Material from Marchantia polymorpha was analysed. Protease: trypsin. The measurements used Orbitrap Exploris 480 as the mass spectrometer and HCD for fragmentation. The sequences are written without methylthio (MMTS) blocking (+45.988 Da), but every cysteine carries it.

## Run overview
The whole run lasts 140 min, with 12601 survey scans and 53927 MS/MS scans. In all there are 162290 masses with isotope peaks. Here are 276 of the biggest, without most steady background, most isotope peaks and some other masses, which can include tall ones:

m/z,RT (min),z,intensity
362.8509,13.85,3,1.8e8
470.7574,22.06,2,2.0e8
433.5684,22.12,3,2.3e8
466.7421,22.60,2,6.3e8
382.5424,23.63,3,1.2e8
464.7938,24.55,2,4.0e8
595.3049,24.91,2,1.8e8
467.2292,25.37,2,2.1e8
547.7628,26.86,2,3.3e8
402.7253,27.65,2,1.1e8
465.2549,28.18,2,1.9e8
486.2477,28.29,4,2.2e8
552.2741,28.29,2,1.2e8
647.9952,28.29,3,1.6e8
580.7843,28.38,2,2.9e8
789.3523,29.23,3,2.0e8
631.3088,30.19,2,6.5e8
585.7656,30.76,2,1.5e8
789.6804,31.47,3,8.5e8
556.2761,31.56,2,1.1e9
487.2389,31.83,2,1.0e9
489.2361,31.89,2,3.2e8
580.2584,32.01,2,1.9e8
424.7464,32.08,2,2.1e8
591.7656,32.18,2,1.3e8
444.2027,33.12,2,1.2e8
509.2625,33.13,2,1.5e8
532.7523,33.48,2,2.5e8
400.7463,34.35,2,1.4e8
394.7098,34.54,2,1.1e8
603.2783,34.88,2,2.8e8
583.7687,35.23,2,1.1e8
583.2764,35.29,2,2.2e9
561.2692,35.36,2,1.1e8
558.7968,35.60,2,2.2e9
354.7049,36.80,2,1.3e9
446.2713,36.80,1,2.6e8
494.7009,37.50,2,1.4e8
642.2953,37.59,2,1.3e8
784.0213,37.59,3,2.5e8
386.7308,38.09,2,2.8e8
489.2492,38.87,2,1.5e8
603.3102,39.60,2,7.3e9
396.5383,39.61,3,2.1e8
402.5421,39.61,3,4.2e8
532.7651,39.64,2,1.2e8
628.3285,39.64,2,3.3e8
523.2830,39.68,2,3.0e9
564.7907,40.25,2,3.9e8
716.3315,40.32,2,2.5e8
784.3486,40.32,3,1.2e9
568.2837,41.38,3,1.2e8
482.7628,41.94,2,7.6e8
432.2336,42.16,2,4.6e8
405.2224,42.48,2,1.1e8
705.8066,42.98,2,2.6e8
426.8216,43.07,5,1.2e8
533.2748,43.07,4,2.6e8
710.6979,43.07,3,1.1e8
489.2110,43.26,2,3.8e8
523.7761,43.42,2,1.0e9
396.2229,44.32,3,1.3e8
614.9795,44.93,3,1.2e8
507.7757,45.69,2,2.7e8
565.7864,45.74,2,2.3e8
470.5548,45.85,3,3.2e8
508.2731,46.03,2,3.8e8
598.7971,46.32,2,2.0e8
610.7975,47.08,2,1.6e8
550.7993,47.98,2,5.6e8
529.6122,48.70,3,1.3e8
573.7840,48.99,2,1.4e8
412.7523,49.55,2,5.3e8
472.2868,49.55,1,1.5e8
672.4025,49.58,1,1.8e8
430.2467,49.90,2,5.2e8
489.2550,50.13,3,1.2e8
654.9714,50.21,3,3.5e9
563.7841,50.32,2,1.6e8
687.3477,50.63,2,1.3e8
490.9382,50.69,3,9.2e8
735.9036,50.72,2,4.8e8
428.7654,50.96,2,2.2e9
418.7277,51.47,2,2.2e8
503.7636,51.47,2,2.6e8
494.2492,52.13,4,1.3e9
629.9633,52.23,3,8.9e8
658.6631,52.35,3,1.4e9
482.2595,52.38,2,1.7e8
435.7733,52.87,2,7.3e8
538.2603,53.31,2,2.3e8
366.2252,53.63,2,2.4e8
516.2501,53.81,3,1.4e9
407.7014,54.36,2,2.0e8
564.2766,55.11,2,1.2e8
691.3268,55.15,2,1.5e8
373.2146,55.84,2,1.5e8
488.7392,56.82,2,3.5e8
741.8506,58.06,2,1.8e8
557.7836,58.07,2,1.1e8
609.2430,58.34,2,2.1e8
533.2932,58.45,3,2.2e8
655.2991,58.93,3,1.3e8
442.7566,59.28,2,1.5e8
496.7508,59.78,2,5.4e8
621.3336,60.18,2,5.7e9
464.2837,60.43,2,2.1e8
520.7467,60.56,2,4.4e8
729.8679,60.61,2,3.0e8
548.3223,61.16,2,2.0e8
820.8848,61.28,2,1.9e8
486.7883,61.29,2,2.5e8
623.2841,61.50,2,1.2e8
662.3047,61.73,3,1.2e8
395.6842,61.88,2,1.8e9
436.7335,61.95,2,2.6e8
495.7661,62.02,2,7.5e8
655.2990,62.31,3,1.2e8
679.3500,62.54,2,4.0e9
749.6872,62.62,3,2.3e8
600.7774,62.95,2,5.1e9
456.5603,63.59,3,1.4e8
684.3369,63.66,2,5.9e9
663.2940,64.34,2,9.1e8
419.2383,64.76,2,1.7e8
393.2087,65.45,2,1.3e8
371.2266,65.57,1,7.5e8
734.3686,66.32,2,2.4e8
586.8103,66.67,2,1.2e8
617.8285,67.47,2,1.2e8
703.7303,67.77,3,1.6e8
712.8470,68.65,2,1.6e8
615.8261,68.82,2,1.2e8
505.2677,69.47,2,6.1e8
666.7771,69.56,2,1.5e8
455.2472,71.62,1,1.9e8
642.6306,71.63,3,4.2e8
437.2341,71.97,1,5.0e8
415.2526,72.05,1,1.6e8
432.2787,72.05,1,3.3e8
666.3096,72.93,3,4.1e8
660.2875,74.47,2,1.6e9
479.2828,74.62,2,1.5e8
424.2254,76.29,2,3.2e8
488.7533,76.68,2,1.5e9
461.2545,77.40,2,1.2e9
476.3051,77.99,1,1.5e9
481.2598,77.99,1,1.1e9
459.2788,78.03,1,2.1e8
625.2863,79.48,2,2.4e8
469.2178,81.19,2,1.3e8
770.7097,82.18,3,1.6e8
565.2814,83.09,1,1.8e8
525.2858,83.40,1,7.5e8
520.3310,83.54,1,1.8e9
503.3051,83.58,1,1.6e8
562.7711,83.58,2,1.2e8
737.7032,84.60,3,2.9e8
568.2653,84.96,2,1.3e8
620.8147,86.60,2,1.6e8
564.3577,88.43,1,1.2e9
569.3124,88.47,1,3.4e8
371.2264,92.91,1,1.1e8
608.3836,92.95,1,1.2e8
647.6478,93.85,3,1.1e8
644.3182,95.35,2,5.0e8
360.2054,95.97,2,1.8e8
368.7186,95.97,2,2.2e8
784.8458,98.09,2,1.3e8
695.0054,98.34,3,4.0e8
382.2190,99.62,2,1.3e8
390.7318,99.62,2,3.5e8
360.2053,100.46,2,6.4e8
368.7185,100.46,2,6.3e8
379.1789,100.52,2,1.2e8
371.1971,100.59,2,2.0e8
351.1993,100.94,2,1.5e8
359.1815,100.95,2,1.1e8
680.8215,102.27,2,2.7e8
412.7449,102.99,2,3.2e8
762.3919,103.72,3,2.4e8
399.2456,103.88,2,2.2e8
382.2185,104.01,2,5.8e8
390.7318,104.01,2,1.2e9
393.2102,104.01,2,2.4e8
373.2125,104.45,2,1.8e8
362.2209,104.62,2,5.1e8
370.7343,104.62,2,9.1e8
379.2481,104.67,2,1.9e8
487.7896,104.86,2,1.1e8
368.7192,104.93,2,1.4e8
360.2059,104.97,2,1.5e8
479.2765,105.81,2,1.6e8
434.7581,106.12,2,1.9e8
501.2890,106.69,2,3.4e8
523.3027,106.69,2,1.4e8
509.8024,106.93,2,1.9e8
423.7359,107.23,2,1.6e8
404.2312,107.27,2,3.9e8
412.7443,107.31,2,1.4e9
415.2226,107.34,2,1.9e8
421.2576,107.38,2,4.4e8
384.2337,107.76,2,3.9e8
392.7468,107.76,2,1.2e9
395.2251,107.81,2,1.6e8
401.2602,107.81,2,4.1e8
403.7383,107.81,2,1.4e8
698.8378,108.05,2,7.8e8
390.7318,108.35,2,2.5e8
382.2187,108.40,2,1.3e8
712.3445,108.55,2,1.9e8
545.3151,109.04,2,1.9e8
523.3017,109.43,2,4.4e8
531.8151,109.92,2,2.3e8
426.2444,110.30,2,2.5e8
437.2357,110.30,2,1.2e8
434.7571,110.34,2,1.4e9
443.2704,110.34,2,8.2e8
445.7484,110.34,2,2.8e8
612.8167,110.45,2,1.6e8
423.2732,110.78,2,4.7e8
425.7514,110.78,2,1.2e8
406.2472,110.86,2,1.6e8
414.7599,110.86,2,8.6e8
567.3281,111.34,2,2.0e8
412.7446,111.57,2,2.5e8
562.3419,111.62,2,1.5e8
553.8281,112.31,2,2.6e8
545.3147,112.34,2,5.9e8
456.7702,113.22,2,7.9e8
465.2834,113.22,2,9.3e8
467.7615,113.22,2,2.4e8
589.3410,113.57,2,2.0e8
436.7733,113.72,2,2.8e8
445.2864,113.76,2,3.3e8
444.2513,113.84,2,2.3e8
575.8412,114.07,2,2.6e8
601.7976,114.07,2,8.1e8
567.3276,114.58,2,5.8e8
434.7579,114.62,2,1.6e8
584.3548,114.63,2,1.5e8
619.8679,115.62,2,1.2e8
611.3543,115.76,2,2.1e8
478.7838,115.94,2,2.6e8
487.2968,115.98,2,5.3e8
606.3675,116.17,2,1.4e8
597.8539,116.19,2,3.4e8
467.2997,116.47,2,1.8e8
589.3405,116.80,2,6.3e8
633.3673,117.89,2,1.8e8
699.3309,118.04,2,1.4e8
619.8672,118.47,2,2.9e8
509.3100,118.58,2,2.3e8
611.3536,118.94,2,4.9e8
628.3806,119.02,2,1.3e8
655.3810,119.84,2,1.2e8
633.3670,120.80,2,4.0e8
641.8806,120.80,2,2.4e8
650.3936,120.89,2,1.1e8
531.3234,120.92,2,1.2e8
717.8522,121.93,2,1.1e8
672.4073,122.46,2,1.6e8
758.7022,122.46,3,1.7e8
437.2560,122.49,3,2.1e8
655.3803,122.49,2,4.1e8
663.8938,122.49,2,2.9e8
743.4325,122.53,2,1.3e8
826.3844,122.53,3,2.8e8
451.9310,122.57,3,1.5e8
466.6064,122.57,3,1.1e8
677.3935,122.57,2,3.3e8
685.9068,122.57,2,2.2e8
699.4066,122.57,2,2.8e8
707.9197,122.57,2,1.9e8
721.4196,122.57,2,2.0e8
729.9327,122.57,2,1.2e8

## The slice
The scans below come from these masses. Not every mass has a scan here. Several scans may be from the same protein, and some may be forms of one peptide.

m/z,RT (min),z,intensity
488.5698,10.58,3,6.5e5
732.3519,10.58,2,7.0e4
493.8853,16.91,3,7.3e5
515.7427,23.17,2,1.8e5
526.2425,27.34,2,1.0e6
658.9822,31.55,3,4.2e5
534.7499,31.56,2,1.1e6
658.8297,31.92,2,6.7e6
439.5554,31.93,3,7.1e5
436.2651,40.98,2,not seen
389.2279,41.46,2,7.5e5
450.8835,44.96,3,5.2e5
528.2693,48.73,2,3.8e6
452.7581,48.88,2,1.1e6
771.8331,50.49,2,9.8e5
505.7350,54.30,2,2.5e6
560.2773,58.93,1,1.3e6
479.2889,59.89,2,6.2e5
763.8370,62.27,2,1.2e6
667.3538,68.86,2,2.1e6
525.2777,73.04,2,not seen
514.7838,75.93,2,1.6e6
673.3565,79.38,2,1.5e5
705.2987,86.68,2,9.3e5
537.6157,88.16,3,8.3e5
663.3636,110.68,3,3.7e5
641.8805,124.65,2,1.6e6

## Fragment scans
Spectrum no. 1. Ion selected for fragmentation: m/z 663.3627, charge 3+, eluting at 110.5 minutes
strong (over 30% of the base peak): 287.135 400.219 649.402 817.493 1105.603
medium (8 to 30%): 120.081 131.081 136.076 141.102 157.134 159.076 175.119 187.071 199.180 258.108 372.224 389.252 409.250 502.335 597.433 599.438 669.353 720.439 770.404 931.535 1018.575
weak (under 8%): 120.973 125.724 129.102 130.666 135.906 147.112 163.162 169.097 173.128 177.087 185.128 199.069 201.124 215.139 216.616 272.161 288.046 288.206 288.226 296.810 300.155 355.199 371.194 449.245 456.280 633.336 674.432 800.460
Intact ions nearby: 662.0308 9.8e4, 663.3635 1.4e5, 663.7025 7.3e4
Assigned peaks: y1+ +R (175.119), y2+ +L (288.206), y3+ +T (389.252), y4+ +I (502.335), y5+ +F (649.402), y6+ +A (720.439), y7+ +P (817.493), y7++ (409.250), y8+ +N (931.535), y9+ +S (1018.575), y10+ +S (1105.603), b2+ +SA (159.076), b3+ +Q (287.135), b4+ +L (400.219), b8+ (770.404), y3-NH3+ (372.224), y7-NH3+ (800.460), a2+ (131.081), internal PA-CO (141.102), internal AI-CO (157.134), internal PA (169.097), internal IS-CO (173.128), internal AI (185.128), internal GE (187.071), internal IS (201.124), internal IT (215.139), internal GEA (258.108), internal AIS (272.161), internal IGE (300.155), internal IGEA (371.194), F immonium (120.081)
Peptide matches:
  SAQLIGEAISSNPAFITLR, probability 0.99
Source protein: Prohibitin (Mp_1g10410, A0AAF6ANM8)

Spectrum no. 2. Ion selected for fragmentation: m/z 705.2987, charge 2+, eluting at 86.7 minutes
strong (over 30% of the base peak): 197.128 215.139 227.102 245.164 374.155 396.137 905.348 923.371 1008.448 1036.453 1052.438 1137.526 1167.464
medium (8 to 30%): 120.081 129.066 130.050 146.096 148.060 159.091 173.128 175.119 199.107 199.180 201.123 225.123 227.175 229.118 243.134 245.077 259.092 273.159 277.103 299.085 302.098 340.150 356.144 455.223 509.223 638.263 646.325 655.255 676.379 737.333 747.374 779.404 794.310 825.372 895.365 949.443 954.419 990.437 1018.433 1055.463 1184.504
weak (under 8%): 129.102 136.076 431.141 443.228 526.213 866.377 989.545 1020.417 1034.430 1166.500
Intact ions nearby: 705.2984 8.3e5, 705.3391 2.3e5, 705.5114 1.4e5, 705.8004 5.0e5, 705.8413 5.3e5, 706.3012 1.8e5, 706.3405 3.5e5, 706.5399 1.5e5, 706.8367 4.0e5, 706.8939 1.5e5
Assigned peaks: y1+ +E (148.060), y2+ +E (277.103), y3+ +P (374.155), y5+ +E[+21.9819]I (638.263), y6+ +V (737.333), y7+ +E (866.377), y9+ +EG (1052.438), y10+ +D (1167.464), b2+ +EI (243.134), b9+ (1036.453), y1-H2O+ (130.050), y2-H2O+ (259.092), y3-H2O+ (356.144), y9-H2O+ (1034.430), b2-H2O+ (225.123), b3-H2O+ (340.150), b5-H2O+ (526.213), b6-H2O+ (655.255), b8-H2O+ (905.348), b9-H2O+ (1018.433), a2+ (215.139), a9+ (1008.448), internal PE-CO (199.107), internal ID-CO (201.123), internal PE (227.102), internal ID (229.118), internal DE (245.077), internal DEG (302.098), internal DEGE (431.141)
Peptide matches:
  EIDEGEVEIPEE with a sodium ion in place of a proton (+21.982 Da); the site is not settled, probability 0.90
Source protein: Anaphase-promoting complex subunit 5 (AXG93_3960s1470, A0A176VKF9)

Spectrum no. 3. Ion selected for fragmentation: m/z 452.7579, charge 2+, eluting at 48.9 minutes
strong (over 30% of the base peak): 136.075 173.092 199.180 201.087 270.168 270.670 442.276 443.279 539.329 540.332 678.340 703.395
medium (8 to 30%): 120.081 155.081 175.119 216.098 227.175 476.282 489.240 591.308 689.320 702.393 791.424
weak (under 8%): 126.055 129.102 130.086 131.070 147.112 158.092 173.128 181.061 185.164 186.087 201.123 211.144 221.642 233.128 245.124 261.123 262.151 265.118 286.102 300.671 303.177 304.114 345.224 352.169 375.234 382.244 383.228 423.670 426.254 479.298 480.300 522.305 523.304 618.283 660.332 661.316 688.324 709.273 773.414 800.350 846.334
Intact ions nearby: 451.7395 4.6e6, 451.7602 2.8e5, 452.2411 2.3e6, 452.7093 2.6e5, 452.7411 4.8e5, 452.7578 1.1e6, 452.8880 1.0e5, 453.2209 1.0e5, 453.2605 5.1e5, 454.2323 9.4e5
Assigned peaks: y1+ +R (175.119), y2+ +S (262.151), y4+ +LT (476.282), y5+ +D (591.308), y6+ +S (678.340), y7+ +L (791.424), b2+ +LL (227.175), y1-NH3+ (158.092), y2-NH3+ (245.124), y6-H2O+ (660.332), y6-NH3+ (661.316), y7-H2O+ (773.414), a2+ (199.180)
Peptide matches:
  LLSDLTSR, probability 0.50
  LLSDTISR, probability 0.40

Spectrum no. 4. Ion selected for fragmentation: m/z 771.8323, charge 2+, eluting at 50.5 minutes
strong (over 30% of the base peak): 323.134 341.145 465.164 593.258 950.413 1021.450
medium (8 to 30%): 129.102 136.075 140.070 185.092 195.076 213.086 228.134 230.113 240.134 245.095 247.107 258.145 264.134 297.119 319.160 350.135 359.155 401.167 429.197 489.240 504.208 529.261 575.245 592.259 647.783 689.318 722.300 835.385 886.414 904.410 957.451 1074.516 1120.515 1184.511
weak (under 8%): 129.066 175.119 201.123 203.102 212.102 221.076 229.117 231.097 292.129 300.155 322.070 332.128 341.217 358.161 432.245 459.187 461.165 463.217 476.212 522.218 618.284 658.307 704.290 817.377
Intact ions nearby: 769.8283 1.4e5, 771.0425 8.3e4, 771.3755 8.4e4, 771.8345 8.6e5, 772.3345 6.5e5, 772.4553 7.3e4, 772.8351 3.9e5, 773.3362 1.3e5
Assigned peaks: y2+ +SD (221.076), y4+ +PM[+15.9949] (465.164), y6+ +EK (722.300), y7+ +I (835.385), y9+ +AD (1021.450), y10+ +Y (1184.511), b2+ +ET (231.097), b3+ +Q (359.155), b4+ +Y (522.218), b5+ +A (593.258), b8+ +DIE (950.413), y4-CH4SO+ (401.167), y5-CH4SO+ (529.261), y6-CH4SO+ (658.307), y6-H2O+ (704.290), y7-H2O+ (817.377), y8-CH4SO+ (886.414), y9-CH4SO+ (957.451), y10-CH4SO+ (1120.515), y11-H2O++ (647.783), b2-H2O+ (213.086), b3-H2O+ (341.145), b4-H2O+ (504.208), b5-H2O+ (575.245), a2+ (203.102), internal DI-CO (201.123), internal TQ-H2O (212.102), internal DI (229.117), internal TQ (230.113), internal EK-H2O (240.134), internal PM[+15.9949] (245.095), internal EK (258.145), internal QY-CO (264.134), internal QY (292.129), internal ADI (300.155), internal PM[+15.9949]S (332.128), internal YAD (350.135), internal DIE (358.161), internal ADIE (429.197), internal YADI (463.217), Y immonium (136.075)
Peptide matches:
  ETQYADIEKPM[+15.9949]SD, probability 0.99
Source protein: Delta(24)-sterol reductase (AXG93_3544s1030, A0A176VRE0)

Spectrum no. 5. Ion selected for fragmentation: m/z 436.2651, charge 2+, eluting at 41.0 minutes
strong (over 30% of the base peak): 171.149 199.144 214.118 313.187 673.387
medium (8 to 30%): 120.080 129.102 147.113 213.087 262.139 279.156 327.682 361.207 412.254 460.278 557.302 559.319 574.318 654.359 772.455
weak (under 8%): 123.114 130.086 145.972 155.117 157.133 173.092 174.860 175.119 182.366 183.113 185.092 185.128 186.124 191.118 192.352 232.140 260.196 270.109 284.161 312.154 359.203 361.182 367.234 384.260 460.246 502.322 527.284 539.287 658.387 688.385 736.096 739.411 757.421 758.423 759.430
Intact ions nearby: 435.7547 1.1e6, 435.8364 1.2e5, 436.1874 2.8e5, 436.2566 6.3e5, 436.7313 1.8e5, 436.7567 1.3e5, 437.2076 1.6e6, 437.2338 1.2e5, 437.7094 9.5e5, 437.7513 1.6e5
Assigned peaks: y1+ +K (147.113), y2+ +D (262.139), y3+ +V (361.207), y4+ +V (460.278), y5+ +N (574.318), y6+ +V (673.387), y7+ +V (772.455), b2+ +VV (199.144), b4+ +VN (412.254), y1-H2O+ (129.102), y1-NH3+ (130.086), a2+ (171.149), a4+ (384.260), internal VN-CO (186.124), internal VN (214.118), internal VVN (313.187)
Peptide matches:
  VVVNVVDK, probability 0.99
Source protein: Protein kinase domain-containing protein (AXG93_4666s1190, A0A176W253)

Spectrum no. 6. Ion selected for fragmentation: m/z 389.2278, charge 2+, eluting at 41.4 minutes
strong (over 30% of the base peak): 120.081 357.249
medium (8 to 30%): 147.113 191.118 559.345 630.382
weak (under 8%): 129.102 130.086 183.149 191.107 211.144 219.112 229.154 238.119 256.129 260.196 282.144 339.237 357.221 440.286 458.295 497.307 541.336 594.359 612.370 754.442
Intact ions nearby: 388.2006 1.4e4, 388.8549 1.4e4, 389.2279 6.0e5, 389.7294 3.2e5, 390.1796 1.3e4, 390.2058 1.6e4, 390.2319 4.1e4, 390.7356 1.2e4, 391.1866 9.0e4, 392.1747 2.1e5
Assigned peaks: y1+ +K (147.113), y2+ +L (260.196), y3+ +P (357.249), y4+ +T (458.295), y5+ +T (559.345), y6+ +A (630.382), b2+ +FA (219.112), y1-H2O+ (129.102), y1-NH3+ (130.086), y3-H2O+ (339.237), y4-H2O+ (440.286), y5-H2O+ (541.336), y6-H2O+ (612.370), a2+ (191.118), internal PL-CO (183.149), internal PL (211.144), F immonium (120.081)
Peptide matches:
  FATTPLK, probability 0.99
Source protein: Glutaredoxin-dependent peroxiredoxin (AXG93_3217s1600, A0A176VXN0)

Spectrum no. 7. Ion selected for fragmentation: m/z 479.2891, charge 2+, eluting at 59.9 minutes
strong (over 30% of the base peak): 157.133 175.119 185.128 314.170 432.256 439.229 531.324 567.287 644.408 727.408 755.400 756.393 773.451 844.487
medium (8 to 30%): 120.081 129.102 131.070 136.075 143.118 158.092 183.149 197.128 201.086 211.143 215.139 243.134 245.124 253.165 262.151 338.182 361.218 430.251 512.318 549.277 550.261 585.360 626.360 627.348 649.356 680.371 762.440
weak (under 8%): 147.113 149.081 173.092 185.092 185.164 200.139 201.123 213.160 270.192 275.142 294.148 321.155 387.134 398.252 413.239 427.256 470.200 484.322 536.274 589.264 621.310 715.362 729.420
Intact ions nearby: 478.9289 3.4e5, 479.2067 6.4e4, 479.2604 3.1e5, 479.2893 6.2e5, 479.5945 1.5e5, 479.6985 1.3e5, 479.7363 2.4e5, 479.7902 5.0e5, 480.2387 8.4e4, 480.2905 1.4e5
Assigned peaks: y1+ +R (175.119), y2+ +S (262.151), y3+ +V (361.218), y4+ +A (432.256), y5+ +V (531.324), y6+ +L (644.408), y7+ +E (773.451), y8+ +A (844.487), b2+ +LA (185.128), b3+ +E (314.170), b4+ +L (427.256), y1-NH3+ (158.092), y2-NH3+ (245.124), a2+ (157.133), internal AE-CO (173.092), internal LV-CO (185.164), internal AE (201.086), internal LV (213.160), internal EL-CO (215.139), internal EL (243.134), internal AELV (413.239)
Peptide matches:
  LAELVAVSR, probability 0.99
Source protein: PORR domain-containing protein (AXG93_3242s1520, A0A176WHH0)

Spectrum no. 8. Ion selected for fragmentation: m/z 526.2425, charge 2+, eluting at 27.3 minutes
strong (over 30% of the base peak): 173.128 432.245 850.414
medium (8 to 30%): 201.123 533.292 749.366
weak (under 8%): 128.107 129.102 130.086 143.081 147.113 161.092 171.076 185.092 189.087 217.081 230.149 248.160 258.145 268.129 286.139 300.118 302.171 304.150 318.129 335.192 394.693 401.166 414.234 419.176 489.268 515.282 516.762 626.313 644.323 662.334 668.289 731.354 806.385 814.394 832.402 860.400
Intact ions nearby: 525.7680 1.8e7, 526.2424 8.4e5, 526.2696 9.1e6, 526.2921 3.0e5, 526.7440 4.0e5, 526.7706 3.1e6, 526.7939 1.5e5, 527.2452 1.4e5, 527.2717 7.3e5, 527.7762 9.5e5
Assigned peaks: y1+ +K (147.113), b2+ +ST (189.087), b3+ +E (318.129), b4+ +T (419.176), y1-H2O+ (129.102), y1-NH3+ (130.086), y2-H2O+ (258.145), b2-H2O+ (171.076), b3-H2O+ (300.118), b4-H2O+ (401.166), a2+ (161.092)
Peptide matches:
  STETEDLEK, probability 0.90
Source protein: Uncharacterized protein (AXG93_1112s1170, A0A176WAF6)

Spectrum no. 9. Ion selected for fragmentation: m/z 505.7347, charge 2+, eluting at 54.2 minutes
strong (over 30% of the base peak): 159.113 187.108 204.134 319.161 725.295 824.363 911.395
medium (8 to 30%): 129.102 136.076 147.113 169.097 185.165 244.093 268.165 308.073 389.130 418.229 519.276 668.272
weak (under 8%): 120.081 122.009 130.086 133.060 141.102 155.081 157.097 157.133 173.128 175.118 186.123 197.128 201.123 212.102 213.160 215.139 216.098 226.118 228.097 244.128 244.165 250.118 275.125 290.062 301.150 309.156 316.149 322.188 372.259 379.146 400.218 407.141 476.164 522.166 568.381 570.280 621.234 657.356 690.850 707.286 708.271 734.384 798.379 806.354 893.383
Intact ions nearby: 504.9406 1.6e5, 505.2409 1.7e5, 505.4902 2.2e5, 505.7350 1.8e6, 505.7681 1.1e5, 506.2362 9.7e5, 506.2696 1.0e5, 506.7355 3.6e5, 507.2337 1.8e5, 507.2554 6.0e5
Assigned peaks: y1+ +K (147.113), y2+ +G (204.134), y3+ +D (319.161), y4+ +V (418.229), y5+ +T (519.276), y6+ +C (668.272), y7+ +G (725.295), y8+ +V (824.363), y9+ +S (911.395), b2+ +VS (187.108), y1-H2O+ (129.102), y1-NH3+ (130.086), y2-H2O+ (186.123), y3-H2O+ (301.150), y4-H2O+ (400.218), y7-H2O+ (707.286), y7-NH3+ (708.271), y8-H2O+ (806.354), y9-H2O+ (893.383), b2-H2O+ (169.097), b3-H2O+ (268.165), a2+ (159.113), internal VG (157.097), internal TV-CO (173.128), internal TV (201.123), internal SVG-H2O (226.118), internal SVG (244.128), internal GCT-H2O (290.062), internal GCT (308.073), internal TVD (316.149), internal VGCT (407.141)
Peptide matches:
  VSVGCTVDGK, probability 0.99
Source protein: Anaphase-promoting complex subunit 5 (AXG93_3960s1470, A0A176VKF9)

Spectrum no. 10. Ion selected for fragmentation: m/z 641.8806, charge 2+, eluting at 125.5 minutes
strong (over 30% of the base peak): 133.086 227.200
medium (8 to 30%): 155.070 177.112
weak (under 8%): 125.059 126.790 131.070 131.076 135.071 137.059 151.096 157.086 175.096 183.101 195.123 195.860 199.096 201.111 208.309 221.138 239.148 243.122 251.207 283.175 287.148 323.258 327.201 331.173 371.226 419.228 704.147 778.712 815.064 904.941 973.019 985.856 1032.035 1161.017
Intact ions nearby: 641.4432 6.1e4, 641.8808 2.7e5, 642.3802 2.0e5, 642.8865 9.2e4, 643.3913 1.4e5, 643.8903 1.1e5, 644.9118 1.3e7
Assigned peaks: nothing assigned
Peptide matches: none found

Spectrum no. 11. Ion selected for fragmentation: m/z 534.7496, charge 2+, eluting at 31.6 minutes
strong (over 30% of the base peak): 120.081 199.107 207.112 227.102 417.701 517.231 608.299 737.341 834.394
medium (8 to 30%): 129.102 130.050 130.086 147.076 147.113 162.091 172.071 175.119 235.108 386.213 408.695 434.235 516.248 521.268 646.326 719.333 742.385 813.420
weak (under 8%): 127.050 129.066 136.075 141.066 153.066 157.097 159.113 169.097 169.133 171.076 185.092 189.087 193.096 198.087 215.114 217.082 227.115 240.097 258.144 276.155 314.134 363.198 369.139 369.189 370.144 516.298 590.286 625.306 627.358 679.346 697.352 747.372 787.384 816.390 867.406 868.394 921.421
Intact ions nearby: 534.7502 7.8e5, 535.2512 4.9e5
Assigned peaks: y1+ +R (175.119), y3+ +TS (363.198), y4+ +A (434.235), y5+ +S (521.268), y6+ +S (608.299), y7+ +E (737.341), y8+ +P (834.394), y8++ (417.701), y9+ +S (921.421), b2+ +FS (235.108), y6-H2O+ (590.286), y7-H2O+ (719.333), y8-H2O+ (816.390), y8-H2O++ (408.695), a2+ (207.112), internal SP-CO (157.097), internal TS-H2O (171.076), internal SP (185.092), internal TS (189.087), internal PE-CO (199.107), internal ES (217.082), internal PE (227.102), internal SPE (314.134), F immonium (120.081)
Peptide matches:
  FSPESSATSR, probability 0.99
Source protein: J domain-containing protein (AXG93_1217s1170, A0A176VUU3)

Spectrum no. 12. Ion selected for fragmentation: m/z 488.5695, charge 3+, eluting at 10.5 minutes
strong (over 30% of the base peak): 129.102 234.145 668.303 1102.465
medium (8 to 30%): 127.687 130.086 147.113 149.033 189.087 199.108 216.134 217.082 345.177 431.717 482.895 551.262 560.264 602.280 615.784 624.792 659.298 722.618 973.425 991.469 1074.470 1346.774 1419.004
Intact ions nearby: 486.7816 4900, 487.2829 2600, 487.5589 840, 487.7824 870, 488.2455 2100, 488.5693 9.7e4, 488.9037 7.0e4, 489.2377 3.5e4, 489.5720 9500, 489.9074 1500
Assigned peaks: y1+ +K (147.113), y2+ +S (234.145), y7++ (431.717), y8+ +E (991.469), y9++ +Q (560.264), y10++ +E (624.792), y11++ +S (668.303), b2+ +KS (216.134), b3+ +E (345.177), b5+ +QE (602.280), b9++ (551.262), b10++ +E (615.784), b11++ +S (659.298), y1-H2O+ (129.102), y1-NH3+ (130.086), b2-NH3+ (199.108), precursor-NH3+++ (482.895), internal SE-CO (189.087), internal SE (217.082)
Peptide matches:
  KSEQEVRDEESK, probability 0.99
Source protein: Delta(24)-sterol reductase (AXG93_3544s1030, A0A176VRE0)

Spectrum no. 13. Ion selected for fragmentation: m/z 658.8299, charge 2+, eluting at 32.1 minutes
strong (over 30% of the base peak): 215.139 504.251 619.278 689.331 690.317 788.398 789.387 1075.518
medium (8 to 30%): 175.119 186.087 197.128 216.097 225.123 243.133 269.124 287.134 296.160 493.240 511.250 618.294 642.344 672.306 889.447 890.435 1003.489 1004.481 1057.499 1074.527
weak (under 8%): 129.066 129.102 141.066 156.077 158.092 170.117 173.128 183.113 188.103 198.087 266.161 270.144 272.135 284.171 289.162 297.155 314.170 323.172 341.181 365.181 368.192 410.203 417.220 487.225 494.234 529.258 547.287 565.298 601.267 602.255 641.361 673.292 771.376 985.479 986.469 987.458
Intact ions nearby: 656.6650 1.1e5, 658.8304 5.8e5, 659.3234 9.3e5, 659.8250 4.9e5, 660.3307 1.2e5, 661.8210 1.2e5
Assigned peaks: y1+ +R (175.119), y2+ +N (289.162), y3+ +Q (417.220), y4+ +S (504.251), y5+ +N (618.294), y6+ +A (689.331), y7+ +V (788.398), y8+ +T (889.447), y9+ +N (1003.489), y10+ +A (1074.527), b2+ +EI (243.133), b3+ +A (314.170), b5+ +NT (529.258), y1-NH3+ (158.092), y2-NH3+ (272.135), y4-NH3+ (487.225), y5-NH3+ (601.267), y6-NH3+ (672.306), y7-NH3+ (771.376), y9-H2O+ (985.479), y9-NH3+ (986.469), y9-H2O++ (493.240), y10-NH3+ (1057.499), b2-H2O+ (225.123), b3-H2O+ (296.160), b4-H2O+ (410.203), b5-H2O+ (511.250), a2+ (215.139), internal AN (186.087), internal NT-CO (188.103), internal NT-H2O (198.087), internal NT (216.097), internal ANT-H2O (269.124), internal ANT (287.134)
Peptide matches:
  EIANTVANSQNR, probability 0.99
Source protein: Prohibitin (Mp_1g10410, A0AAF6ANM8)

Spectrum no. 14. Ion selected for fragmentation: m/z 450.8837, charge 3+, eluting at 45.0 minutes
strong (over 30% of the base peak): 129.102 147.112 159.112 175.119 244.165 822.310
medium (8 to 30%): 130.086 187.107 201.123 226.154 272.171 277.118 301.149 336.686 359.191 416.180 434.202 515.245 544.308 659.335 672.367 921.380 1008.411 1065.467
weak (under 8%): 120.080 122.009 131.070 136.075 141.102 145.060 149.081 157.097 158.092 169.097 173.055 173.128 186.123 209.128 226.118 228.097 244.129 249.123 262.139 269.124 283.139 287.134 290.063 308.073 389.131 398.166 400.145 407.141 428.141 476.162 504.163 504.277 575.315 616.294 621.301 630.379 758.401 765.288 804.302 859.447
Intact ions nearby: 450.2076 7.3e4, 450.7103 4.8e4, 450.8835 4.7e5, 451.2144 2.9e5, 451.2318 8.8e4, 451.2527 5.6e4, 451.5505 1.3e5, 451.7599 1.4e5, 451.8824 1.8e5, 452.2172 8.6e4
Against scan 9, this peptide measures about 340.17 Da heavier. Shared peaks include scan 9's b2+ and y1+. Moved by the same mass: that scan's y2+ to 544.308 (y5+ here), y3+ to 659.335 (y6+ here), y4+ to 758.401 (y7+ here), y5+ to 859.447 (y8+ here), y7+ to 1065.467 (y10+ here).
Assigned peaks: y1+ +K (147.112), y2+ +P (244.165), y3+ +D (359.191), y5+ +GK (544.308), y6+ +D (659.335), y7+ +V (758.401), y8+ +T (859.447), y10+ +GC (1065.467), b2+ +VS (187.107), y1-H2O+ (129.102), y1-NH3+ (130.086), y2-H2O+ (226.154), b2-H2O+ (169.097), a2+ (159.112), internal DG-CO (145.060), internal VG (157.097), internal DG (173.055), internal TV-CO (173.128), internal GK (186.123), internal TV (201.123), internal KD (244.129), internal GCT-H2O (290.063), internal DGK (301.149), internal GCT (308.073), internal VGCT (407.141), internal DGKD (416.180)
Peptide matches:
  VSVGCTVDGKDPK, probability 0.99
Source protein: Anaphase-promoting complex subunit 5 (AXG93_3960s1470, A0A176VKF9)

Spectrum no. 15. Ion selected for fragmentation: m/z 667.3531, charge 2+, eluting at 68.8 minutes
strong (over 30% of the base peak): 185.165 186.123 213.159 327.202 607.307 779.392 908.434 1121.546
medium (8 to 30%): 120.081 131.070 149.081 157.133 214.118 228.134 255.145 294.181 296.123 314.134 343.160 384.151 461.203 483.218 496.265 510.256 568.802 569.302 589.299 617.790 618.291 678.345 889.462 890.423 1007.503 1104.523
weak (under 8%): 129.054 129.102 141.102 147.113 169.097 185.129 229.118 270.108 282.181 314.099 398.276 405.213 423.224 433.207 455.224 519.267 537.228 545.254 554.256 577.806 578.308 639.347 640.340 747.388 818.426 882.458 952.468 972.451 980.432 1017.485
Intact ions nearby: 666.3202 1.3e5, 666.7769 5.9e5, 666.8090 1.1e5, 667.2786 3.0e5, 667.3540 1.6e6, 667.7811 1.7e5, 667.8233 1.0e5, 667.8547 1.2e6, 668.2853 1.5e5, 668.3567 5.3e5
Assigned peaks: y1+ +K (147.113), y2+ +F (294.181), y3+ +E (423.224), y4+ +S (510.256), y5+ +P (607.307), y6+ +A (678.345), y7+ +T (779.392), y8+ +E (908.434), y9+ +V (1007.503), y10+ +N (1121.546), b2+ +VL (213.159), b3+ +N (327.202), y1-H2O+ (129.102), y3-H2O+ (405.213), y5-H2O+ (589.299), y8-H2O+ (890.423), y10-NH3+ (1104.523), a2+ (185.165), internal AP-CO (141.102), internal AP (169.097), internal NV-CO (186.123), internal NV (214.118), internal LN (228.134), internal VE (229.118), internal PSE-H2O (296.123), internal PSE (314.134), internal NVE (343.160), internal PSEF (461.203), F immonium (120.081)
Peptide matches:
  VLNVETAPSEFK, probability 0.99
Source protein: Glutaredoxin-dependent peroxiredoxin (AXG93_3217s1600, A0A176VXN0)

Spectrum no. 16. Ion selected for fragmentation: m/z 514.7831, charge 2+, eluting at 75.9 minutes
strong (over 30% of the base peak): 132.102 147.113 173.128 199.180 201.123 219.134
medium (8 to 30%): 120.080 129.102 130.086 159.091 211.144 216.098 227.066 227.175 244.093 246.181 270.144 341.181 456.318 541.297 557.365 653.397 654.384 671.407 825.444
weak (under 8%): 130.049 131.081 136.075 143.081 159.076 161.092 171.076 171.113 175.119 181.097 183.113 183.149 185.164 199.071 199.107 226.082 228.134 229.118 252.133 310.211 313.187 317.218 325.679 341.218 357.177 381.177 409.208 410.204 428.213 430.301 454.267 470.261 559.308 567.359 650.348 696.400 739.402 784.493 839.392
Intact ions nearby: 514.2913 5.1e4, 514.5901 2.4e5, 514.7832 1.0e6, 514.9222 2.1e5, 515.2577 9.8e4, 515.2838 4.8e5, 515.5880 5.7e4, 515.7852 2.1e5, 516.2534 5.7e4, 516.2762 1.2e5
Assigned peaks: y1+ +K (147.113), y2+ +V (246.181), y4+ +PL (456.318), y5+ +T (557.365), y6+ +N (671.407), y7+ +L (784.493), b1+ +[+42.0106]-S (130.049), y1-H2O+ (129.102), y1-NH3+ (130.086), y6-H2O+ (653.397), y6-NH3+ (654.384), b2-H2O+ (227.066), internal PLV (310.211)
Peptide matches:
  [+42.0106]-SDLNTPLVK, probability 0.99
Source protein: Delta(24)-sterol reductase (AXG93_3544s1030, A0A176VRE0)

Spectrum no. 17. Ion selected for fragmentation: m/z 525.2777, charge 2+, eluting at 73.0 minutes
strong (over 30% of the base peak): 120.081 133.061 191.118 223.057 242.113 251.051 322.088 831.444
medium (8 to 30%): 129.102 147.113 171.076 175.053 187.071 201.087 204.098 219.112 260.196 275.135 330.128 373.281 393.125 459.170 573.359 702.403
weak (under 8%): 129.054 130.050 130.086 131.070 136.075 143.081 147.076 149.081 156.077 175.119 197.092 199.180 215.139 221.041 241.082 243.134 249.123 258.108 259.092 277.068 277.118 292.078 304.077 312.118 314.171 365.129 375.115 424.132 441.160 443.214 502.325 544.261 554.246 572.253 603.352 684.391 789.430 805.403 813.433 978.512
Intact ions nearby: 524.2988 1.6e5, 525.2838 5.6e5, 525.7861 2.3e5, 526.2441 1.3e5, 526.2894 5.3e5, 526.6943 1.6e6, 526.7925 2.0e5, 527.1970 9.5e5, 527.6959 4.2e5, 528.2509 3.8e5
Assigned peaks: y1+ +K (147.113), y2+ +L (260.196), y3+ +L (373.281), y4+ +E (502.325), y5+ +A (573.359), y6+ +E (702.403), y7+ +E (831.444), y8+ +F (978.512), b2+ +AF (219.112), y1-H2O+ (129.102), y1-NH3+ (130.086), y6-H2O+ (684.391), y7-H2O+ (813.433), a2+ (191.118), internal EEA-H2O (312.118), internal AEL (314.171), internal EEA (330.128), internal EAEL (443.214), internal EEAE (459.170), F immonium (120.081)
Peptide matches:
  AFEEAELLK, probability 0.99
Source protein: Thioredoxin domain-containing protein (AXG93_509s1450, A0A176WBD0)

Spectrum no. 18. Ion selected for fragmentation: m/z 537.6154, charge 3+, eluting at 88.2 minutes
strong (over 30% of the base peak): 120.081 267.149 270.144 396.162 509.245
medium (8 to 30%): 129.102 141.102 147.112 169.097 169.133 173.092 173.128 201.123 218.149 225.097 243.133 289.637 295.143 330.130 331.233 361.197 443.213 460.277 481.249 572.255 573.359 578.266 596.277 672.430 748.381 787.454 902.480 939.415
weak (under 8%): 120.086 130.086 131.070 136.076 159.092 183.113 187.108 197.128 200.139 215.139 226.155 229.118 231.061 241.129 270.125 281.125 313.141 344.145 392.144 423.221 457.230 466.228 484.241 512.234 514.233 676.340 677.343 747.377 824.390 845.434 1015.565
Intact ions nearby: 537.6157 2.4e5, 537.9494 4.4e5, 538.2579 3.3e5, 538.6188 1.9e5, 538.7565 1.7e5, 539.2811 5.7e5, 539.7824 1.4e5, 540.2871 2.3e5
Assigned peaks: y1+ +K (147.112), y2+ +A (218.149), y3+ +I (331.233), y4+ +E (460.277), y5+ +I (573.359), y6+ +V (672.430), y7+ +D (787.454), y8+ +D (902.480), y9+ +L (1015.565), b2+ +HS (225.097), b4+ +GN (396.162), b5+ +I (509.245), b6+ +S (596.277), b8+ +LD (824.390), b9+ +D (939.415), y1-H2O+ (129.102), y1-NH3+ (130.086), y2-H2O+ (200.139), y2-NH3+ (201.123), b6-H2O+ (578.266), b6-H2O++ (289.637), a5+ (481.249), internal DDV (330.130), internal LDD (344.145), internal LDDV (443.213), internal DVIE (457.230)
Peptide matches:
  HSGNISLDDVIEIAK, probability 0.99
Source protein: Anaphase-promoting complex subunit 5 (AXG93_3960s1470, A0A176VKF9)

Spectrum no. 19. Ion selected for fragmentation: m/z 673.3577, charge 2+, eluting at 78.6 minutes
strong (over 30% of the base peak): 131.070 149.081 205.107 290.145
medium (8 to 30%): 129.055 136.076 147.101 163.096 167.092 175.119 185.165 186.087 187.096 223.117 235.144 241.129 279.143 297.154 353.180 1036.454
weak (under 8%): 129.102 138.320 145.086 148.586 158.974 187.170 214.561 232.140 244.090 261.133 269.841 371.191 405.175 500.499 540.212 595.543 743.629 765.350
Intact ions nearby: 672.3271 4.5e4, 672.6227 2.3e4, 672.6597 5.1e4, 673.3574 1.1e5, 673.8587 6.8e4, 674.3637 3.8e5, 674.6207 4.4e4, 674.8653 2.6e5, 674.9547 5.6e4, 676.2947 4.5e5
Assigned peaks: nothing assigned
Peptide matches: unassigned

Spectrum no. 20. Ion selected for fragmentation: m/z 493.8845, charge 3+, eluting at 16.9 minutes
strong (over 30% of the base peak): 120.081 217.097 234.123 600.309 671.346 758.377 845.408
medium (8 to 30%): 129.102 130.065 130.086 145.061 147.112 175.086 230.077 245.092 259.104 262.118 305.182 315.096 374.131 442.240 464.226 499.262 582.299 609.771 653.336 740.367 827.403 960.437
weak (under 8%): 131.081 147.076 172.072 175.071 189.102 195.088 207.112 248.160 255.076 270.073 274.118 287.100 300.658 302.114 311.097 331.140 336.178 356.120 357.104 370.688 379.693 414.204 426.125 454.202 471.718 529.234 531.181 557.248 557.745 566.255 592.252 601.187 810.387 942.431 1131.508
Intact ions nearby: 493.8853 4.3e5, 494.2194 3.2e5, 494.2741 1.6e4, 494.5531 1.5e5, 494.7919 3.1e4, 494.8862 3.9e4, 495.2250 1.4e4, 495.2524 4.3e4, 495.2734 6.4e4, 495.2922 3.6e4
Assigned peaks: y1+ +K (147.112), y2+ +T (248.160), y3+ +G (305.182), y4+ +H (442.240), y5+ +G (499.262), y6+ +T (600.309), y6++ (300.658), y7+ +A (671.346), y7++ (336.178), y8+ +S (758.377), y8++ (379.693), y9+ +S (845.408), y10+ +D (960.437), y12+ +GN (1131.508), y12++ (566.255), y13++ +S (609.771), b2+ +NF (262.118), y1-H2O+ (129.102), y1-NH3+ (130.086), y6-H2O+ (582.299), y7-H2O+ (653.336), y8-H2O+ (740.367), y8-H2O++ (370.688), y9-H2O+ (827.403), y9-H2O++ (414.204), y10-H2O+ (942.431), y10-H2O++ (471.718), y11-NH3++ (529.234), y12-H2O++ (557.248), y12-NH3++ (557.745), b2-NH3+ (245.092), b3-H2O+ (331.140), a2+ (234.123), internal SG (145.061), internal SS-CO (147.076), internal GN (172.072), internal SS (175.071), internal GH (195.088), internal ND (230.077), internal SGN (259.104), internal GND (287.100), internal SGND (374.131), F immonium (120.081)
Peptide matches:
  NFSGNDSSATGHGTK, probability 0.99
Source protein: Uncharacterized protein (AXG93_4875s1300, A0A176WMN6)

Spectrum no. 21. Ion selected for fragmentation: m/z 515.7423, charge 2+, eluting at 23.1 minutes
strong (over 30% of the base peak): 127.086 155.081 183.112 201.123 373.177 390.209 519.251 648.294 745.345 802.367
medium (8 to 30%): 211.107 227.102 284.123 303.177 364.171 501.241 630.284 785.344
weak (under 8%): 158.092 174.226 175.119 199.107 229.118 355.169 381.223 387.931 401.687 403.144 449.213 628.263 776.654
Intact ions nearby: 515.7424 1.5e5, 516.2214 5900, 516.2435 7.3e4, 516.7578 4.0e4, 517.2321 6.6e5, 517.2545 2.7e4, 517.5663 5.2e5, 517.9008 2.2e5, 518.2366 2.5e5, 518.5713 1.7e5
Assigned peaks: y1+ +R (175.119), y3+ +GA (303.177), y4+ +S (390.209), y5+ +E (519.251), y6+ +E (648.294), y7+ +P (745.345), y7++ (373.177), y8+ +G (802.367), y8++ (401.687), b2+ +EV (229.118), y1-NH3+ (158.092), y5-H2O+ (501.241), y6-H2O+ (630.284), y7-H2O++ (364.171), b2-H2O+ (211.107), a2+ (201.123), internal GP-CO (127.086), internal GP (155.081), internal PE-CO (199.107), internal PE (227.102), internal GPE (284.123), internal EESG (403.144)
Peptide matches:
  EVGPEESGAR, probability 0.99
Source protein: J domain-containing protein (AXG93_1217s1170, A0A176VUU3)

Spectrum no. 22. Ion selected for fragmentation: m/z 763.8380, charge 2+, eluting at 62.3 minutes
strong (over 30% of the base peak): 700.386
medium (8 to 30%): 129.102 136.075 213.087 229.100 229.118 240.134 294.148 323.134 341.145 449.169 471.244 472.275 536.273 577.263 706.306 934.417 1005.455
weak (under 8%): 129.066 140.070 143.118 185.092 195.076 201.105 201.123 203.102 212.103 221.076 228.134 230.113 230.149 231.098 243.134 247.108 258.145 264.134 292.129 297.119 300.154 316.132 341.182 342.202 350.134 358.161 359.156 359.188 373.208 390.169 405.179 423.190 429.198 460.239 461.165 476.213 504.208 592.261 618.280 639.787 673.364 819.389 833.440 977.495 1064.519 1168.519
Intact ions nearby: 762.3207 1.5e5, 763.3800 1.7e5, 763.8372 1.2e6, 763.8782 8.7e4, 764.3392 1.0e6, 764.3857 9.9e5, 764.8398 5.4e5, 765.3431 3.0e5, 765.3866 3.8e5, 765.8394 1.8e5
Compared with scan 4, this peptide measures about 15.99 Da lighter. The peaks in common include scan 4's b2+, b3+ and y2+. Shifted by that mass: scan 4's y4+ to 449.169, y6+ to 706.306, y7+ to 819.389, y9+ to 1005.455, y10+ to 1168.519.
Assigned peaks: y2+ +SD (221.076), y4+ +PM (449.169), y5+ +K (577.263), y6+ +E (706.306), y7+ +I (819.389), y8+ +D (934.417), y9+ +A (1005.455), y10+ +Y (1168.519), b2+ +ET (231.098), b3+ +Q (359.156), y11-H2O++ (639.787), b2-H2O+ (213.087), b3-H2O+ (341.145), b4-H2O+ (504.208), a2+ (203.102), internal ADI (300.154), internal PMS (316.132), internal YAD (350.134), internal DIE (358.161), internal ADIE (429.198), Y immonium (136.075)
Peptide matches:
  ETQYADIEKPMSD, probability 0.99
Source protein: Delta(24)-sterol reductase (AXG93_3544s1030, A0A176VRE0)

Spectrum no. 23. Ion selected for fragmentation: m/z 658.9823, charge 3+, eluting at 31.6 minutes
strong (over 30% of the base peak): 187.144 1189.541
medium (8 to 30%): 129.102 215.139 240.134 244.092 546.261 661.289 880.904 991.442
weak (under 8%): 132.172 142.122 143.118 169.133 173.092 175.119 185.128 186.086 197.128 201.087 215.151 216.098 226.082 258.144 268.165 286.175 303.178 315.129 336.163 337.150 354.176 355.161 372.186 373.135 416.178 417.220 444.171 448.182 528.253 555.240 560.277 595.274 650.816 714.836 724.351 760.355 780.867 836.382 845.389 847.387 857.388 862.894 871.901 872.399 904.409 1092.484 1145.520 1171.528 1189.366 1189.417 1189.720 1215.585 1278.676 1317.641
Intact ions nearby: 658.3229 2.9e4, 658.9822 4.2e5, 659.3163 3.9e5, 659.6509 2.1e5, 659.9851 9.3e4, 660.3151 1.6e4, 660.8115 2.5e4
Assigned peaks: y1+ +R (175.119), y2+ +Q (303.178), y3+ +N (417.220), y4+ +E (546.261), y5+ +D (661.289), y6+ +V (760.355), y7+ +S (847.387), y8+ +G (904.409), y9+ +S (991.442), y10+ +T (1092.484), y11+ +P (1189.541), y11++ (595.274), y12+ +K (1317.641), y14++ +NE (780.867), y15++ +E (845.389), y16++ +A (880.904), b2+ +TL (215.139), b3+ +A (286.175), b12+ (1215.585), y4-H2O+ (528.253), y11-H2O+ (1171.528), y13-H2O++ (714.836), y15-H2O++ (836.382), y16-H2O++ (871.901), y16-NH3++ (872.399), b2-H2O+ (197.128), b3-H2O+ (268.165), a2+ (187.144), internal AE-CO (173.092), internal LA (185.128), internal AE (201.087), internal EN-CO (216.098), internal EN-H2O (226.082), internal EK-H2O (240.134), internal EN (244.092), internal EK (258.144), internal AEN (315.129), internal NEK-H2O (354.176), internal NEK (372.186), internal ENE (373.135), internal AENE (444.171)
Peptide matches:
  TLAENEKPTSGSVDENQR, probability 0.99
Source protein: BZIP domain-containing protein (AXG93_942s1220, A0A176WBM1)

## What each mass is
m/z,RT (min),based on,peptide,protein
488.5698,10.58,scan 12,KSEQEVRDEESK,Delta(24)-sterol reductase (A0A176VRE0)
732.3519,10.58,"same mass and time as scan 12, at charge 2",KSEQEVRDEESK,Delta(24)-sterol reductase (A0A176VRE0)
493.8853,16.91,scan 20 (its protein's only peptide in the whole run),NFSGNDSSATGHGTK,Uncharacterized protein (A0A176WMN6) (rests on one peptide)
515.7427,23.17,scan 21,EVGPEESGAR,J domain-containing protein (A0A176VUU3)
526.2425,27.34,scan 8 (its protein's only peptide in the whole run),STETEDLEK,Uncharacterized protein (A0A176WAF6) (rests on one peptide)
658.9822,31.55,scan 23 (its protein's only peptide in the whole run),TLAENEKPTSGSVDENQR,BZIP domain-containing protein (A0A176WBM1) (rests on one peptide)
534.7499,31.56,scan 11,FSPESSATSR,J domain-containing protein (A0A176VUU3)
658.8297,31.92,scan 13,EIANTVANSQNR,Prohibitin (A0AAF6ANM8)
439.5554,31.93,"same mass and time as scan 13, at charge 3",EIANTVANSQNR,Prohibitin (A0AAF6ANM8)
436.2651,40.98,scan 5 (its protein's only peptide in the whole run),VVVNVVDK,Protein kinase domain-containing protein (A0A176W253) (rests on one peptide)
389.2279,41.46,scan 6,FATTPLK,Glutaredoxin-dependent peroxiredoxin (A0A176VXN0)
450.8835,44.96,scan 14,VSVGCTVDGKDPK,Anaphase-promoting complex subunit 5 (A0A176VKF9)
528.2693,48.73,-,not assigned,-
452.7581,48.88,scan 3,LLSDLTSR (only a guess),-
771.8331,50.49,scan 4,ETQYADIEKPM[+15.9949]SD,Delta(24)-sterol reductase (A0A176VRE0)
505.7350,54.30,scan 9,VSVGCTVDGK,Anaphase-promoting complex subunit 5 (A0A176VKF9)
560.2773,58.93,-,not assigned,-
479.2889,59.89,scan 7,LAELVAVSR,PORR domain-containing protein (A0A176WHH0)
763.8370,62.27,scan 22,ETQYADIEKPMSD,Delta(24)-sterol reductase (A0A176VRE0)
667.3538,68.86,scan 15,VLNVETAPSEFK,Glutaredoxin-dependent peroxiredoxin (A0A176VXN0)
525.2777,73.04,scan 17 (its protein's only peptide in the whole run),AFEEAELLK,Thioredoxin domain-containing protein (A0A176WBD0) (rests on one peptide)
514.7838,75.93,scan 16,[+42.0106]-SDLNTPLVK,Delta(24)-sterol reductase (A0A176VRE0)
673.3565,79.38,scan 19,not assigned,-
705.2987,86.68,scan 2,EIDEGEVEIPEE with a sodium ion in place of a proton (+21.982 Da); the site is not settled,Anaphase-promoting complex subunit 5 (A0A176VKF9)
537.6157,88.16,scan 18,HSGNISLDDVIEIAK,Anaphase-promoting complex subunit 5 (A0A176VKF9)
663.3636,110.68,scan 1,SAQLIGEAISSNPAFITLR,Prohibitin (A0AAF6ANM8)
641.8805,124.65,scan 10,not assigned,-

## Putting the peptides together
- Scans 1 and 13: 2 peptides of Prohibitin (Mp_1g10410, A0AAF6ANM8). These scans cover residues 231-249 and 256-267 of its 320 residues.
- Scans 2, 9, 14 and 18: 4 peptides of Anaphase-promoting complex subunit 5 (AXG93_3960s1470, A0A176VKF9). These scans cover residues 1052-1066, 1089-1101 and 1106-1117 of its 1117 residues.
- Scans 4, 12, 16 and 22: 3 peptides of Delta(24)-sterol reductase (AXG93_3544s1030, A0A176VRE0). These scans cover residues 2-10, 542-553 and 556-568 of its 568 residues.
- Scans 6 and 15: 2 peptides of Glutaredoxin-dependent peroxiredoxin (AXG93_3217s1600, A0A176VXN0). These scans cover residues 56-62 and 203-214 of its 225 residues.
- Scans 11 and 21: 2 peptides of J domain-containing protein (AXG93_1217s1170, A0A176VUU3). These scans cover residues 34-43 and 181-190 of its 833 residues.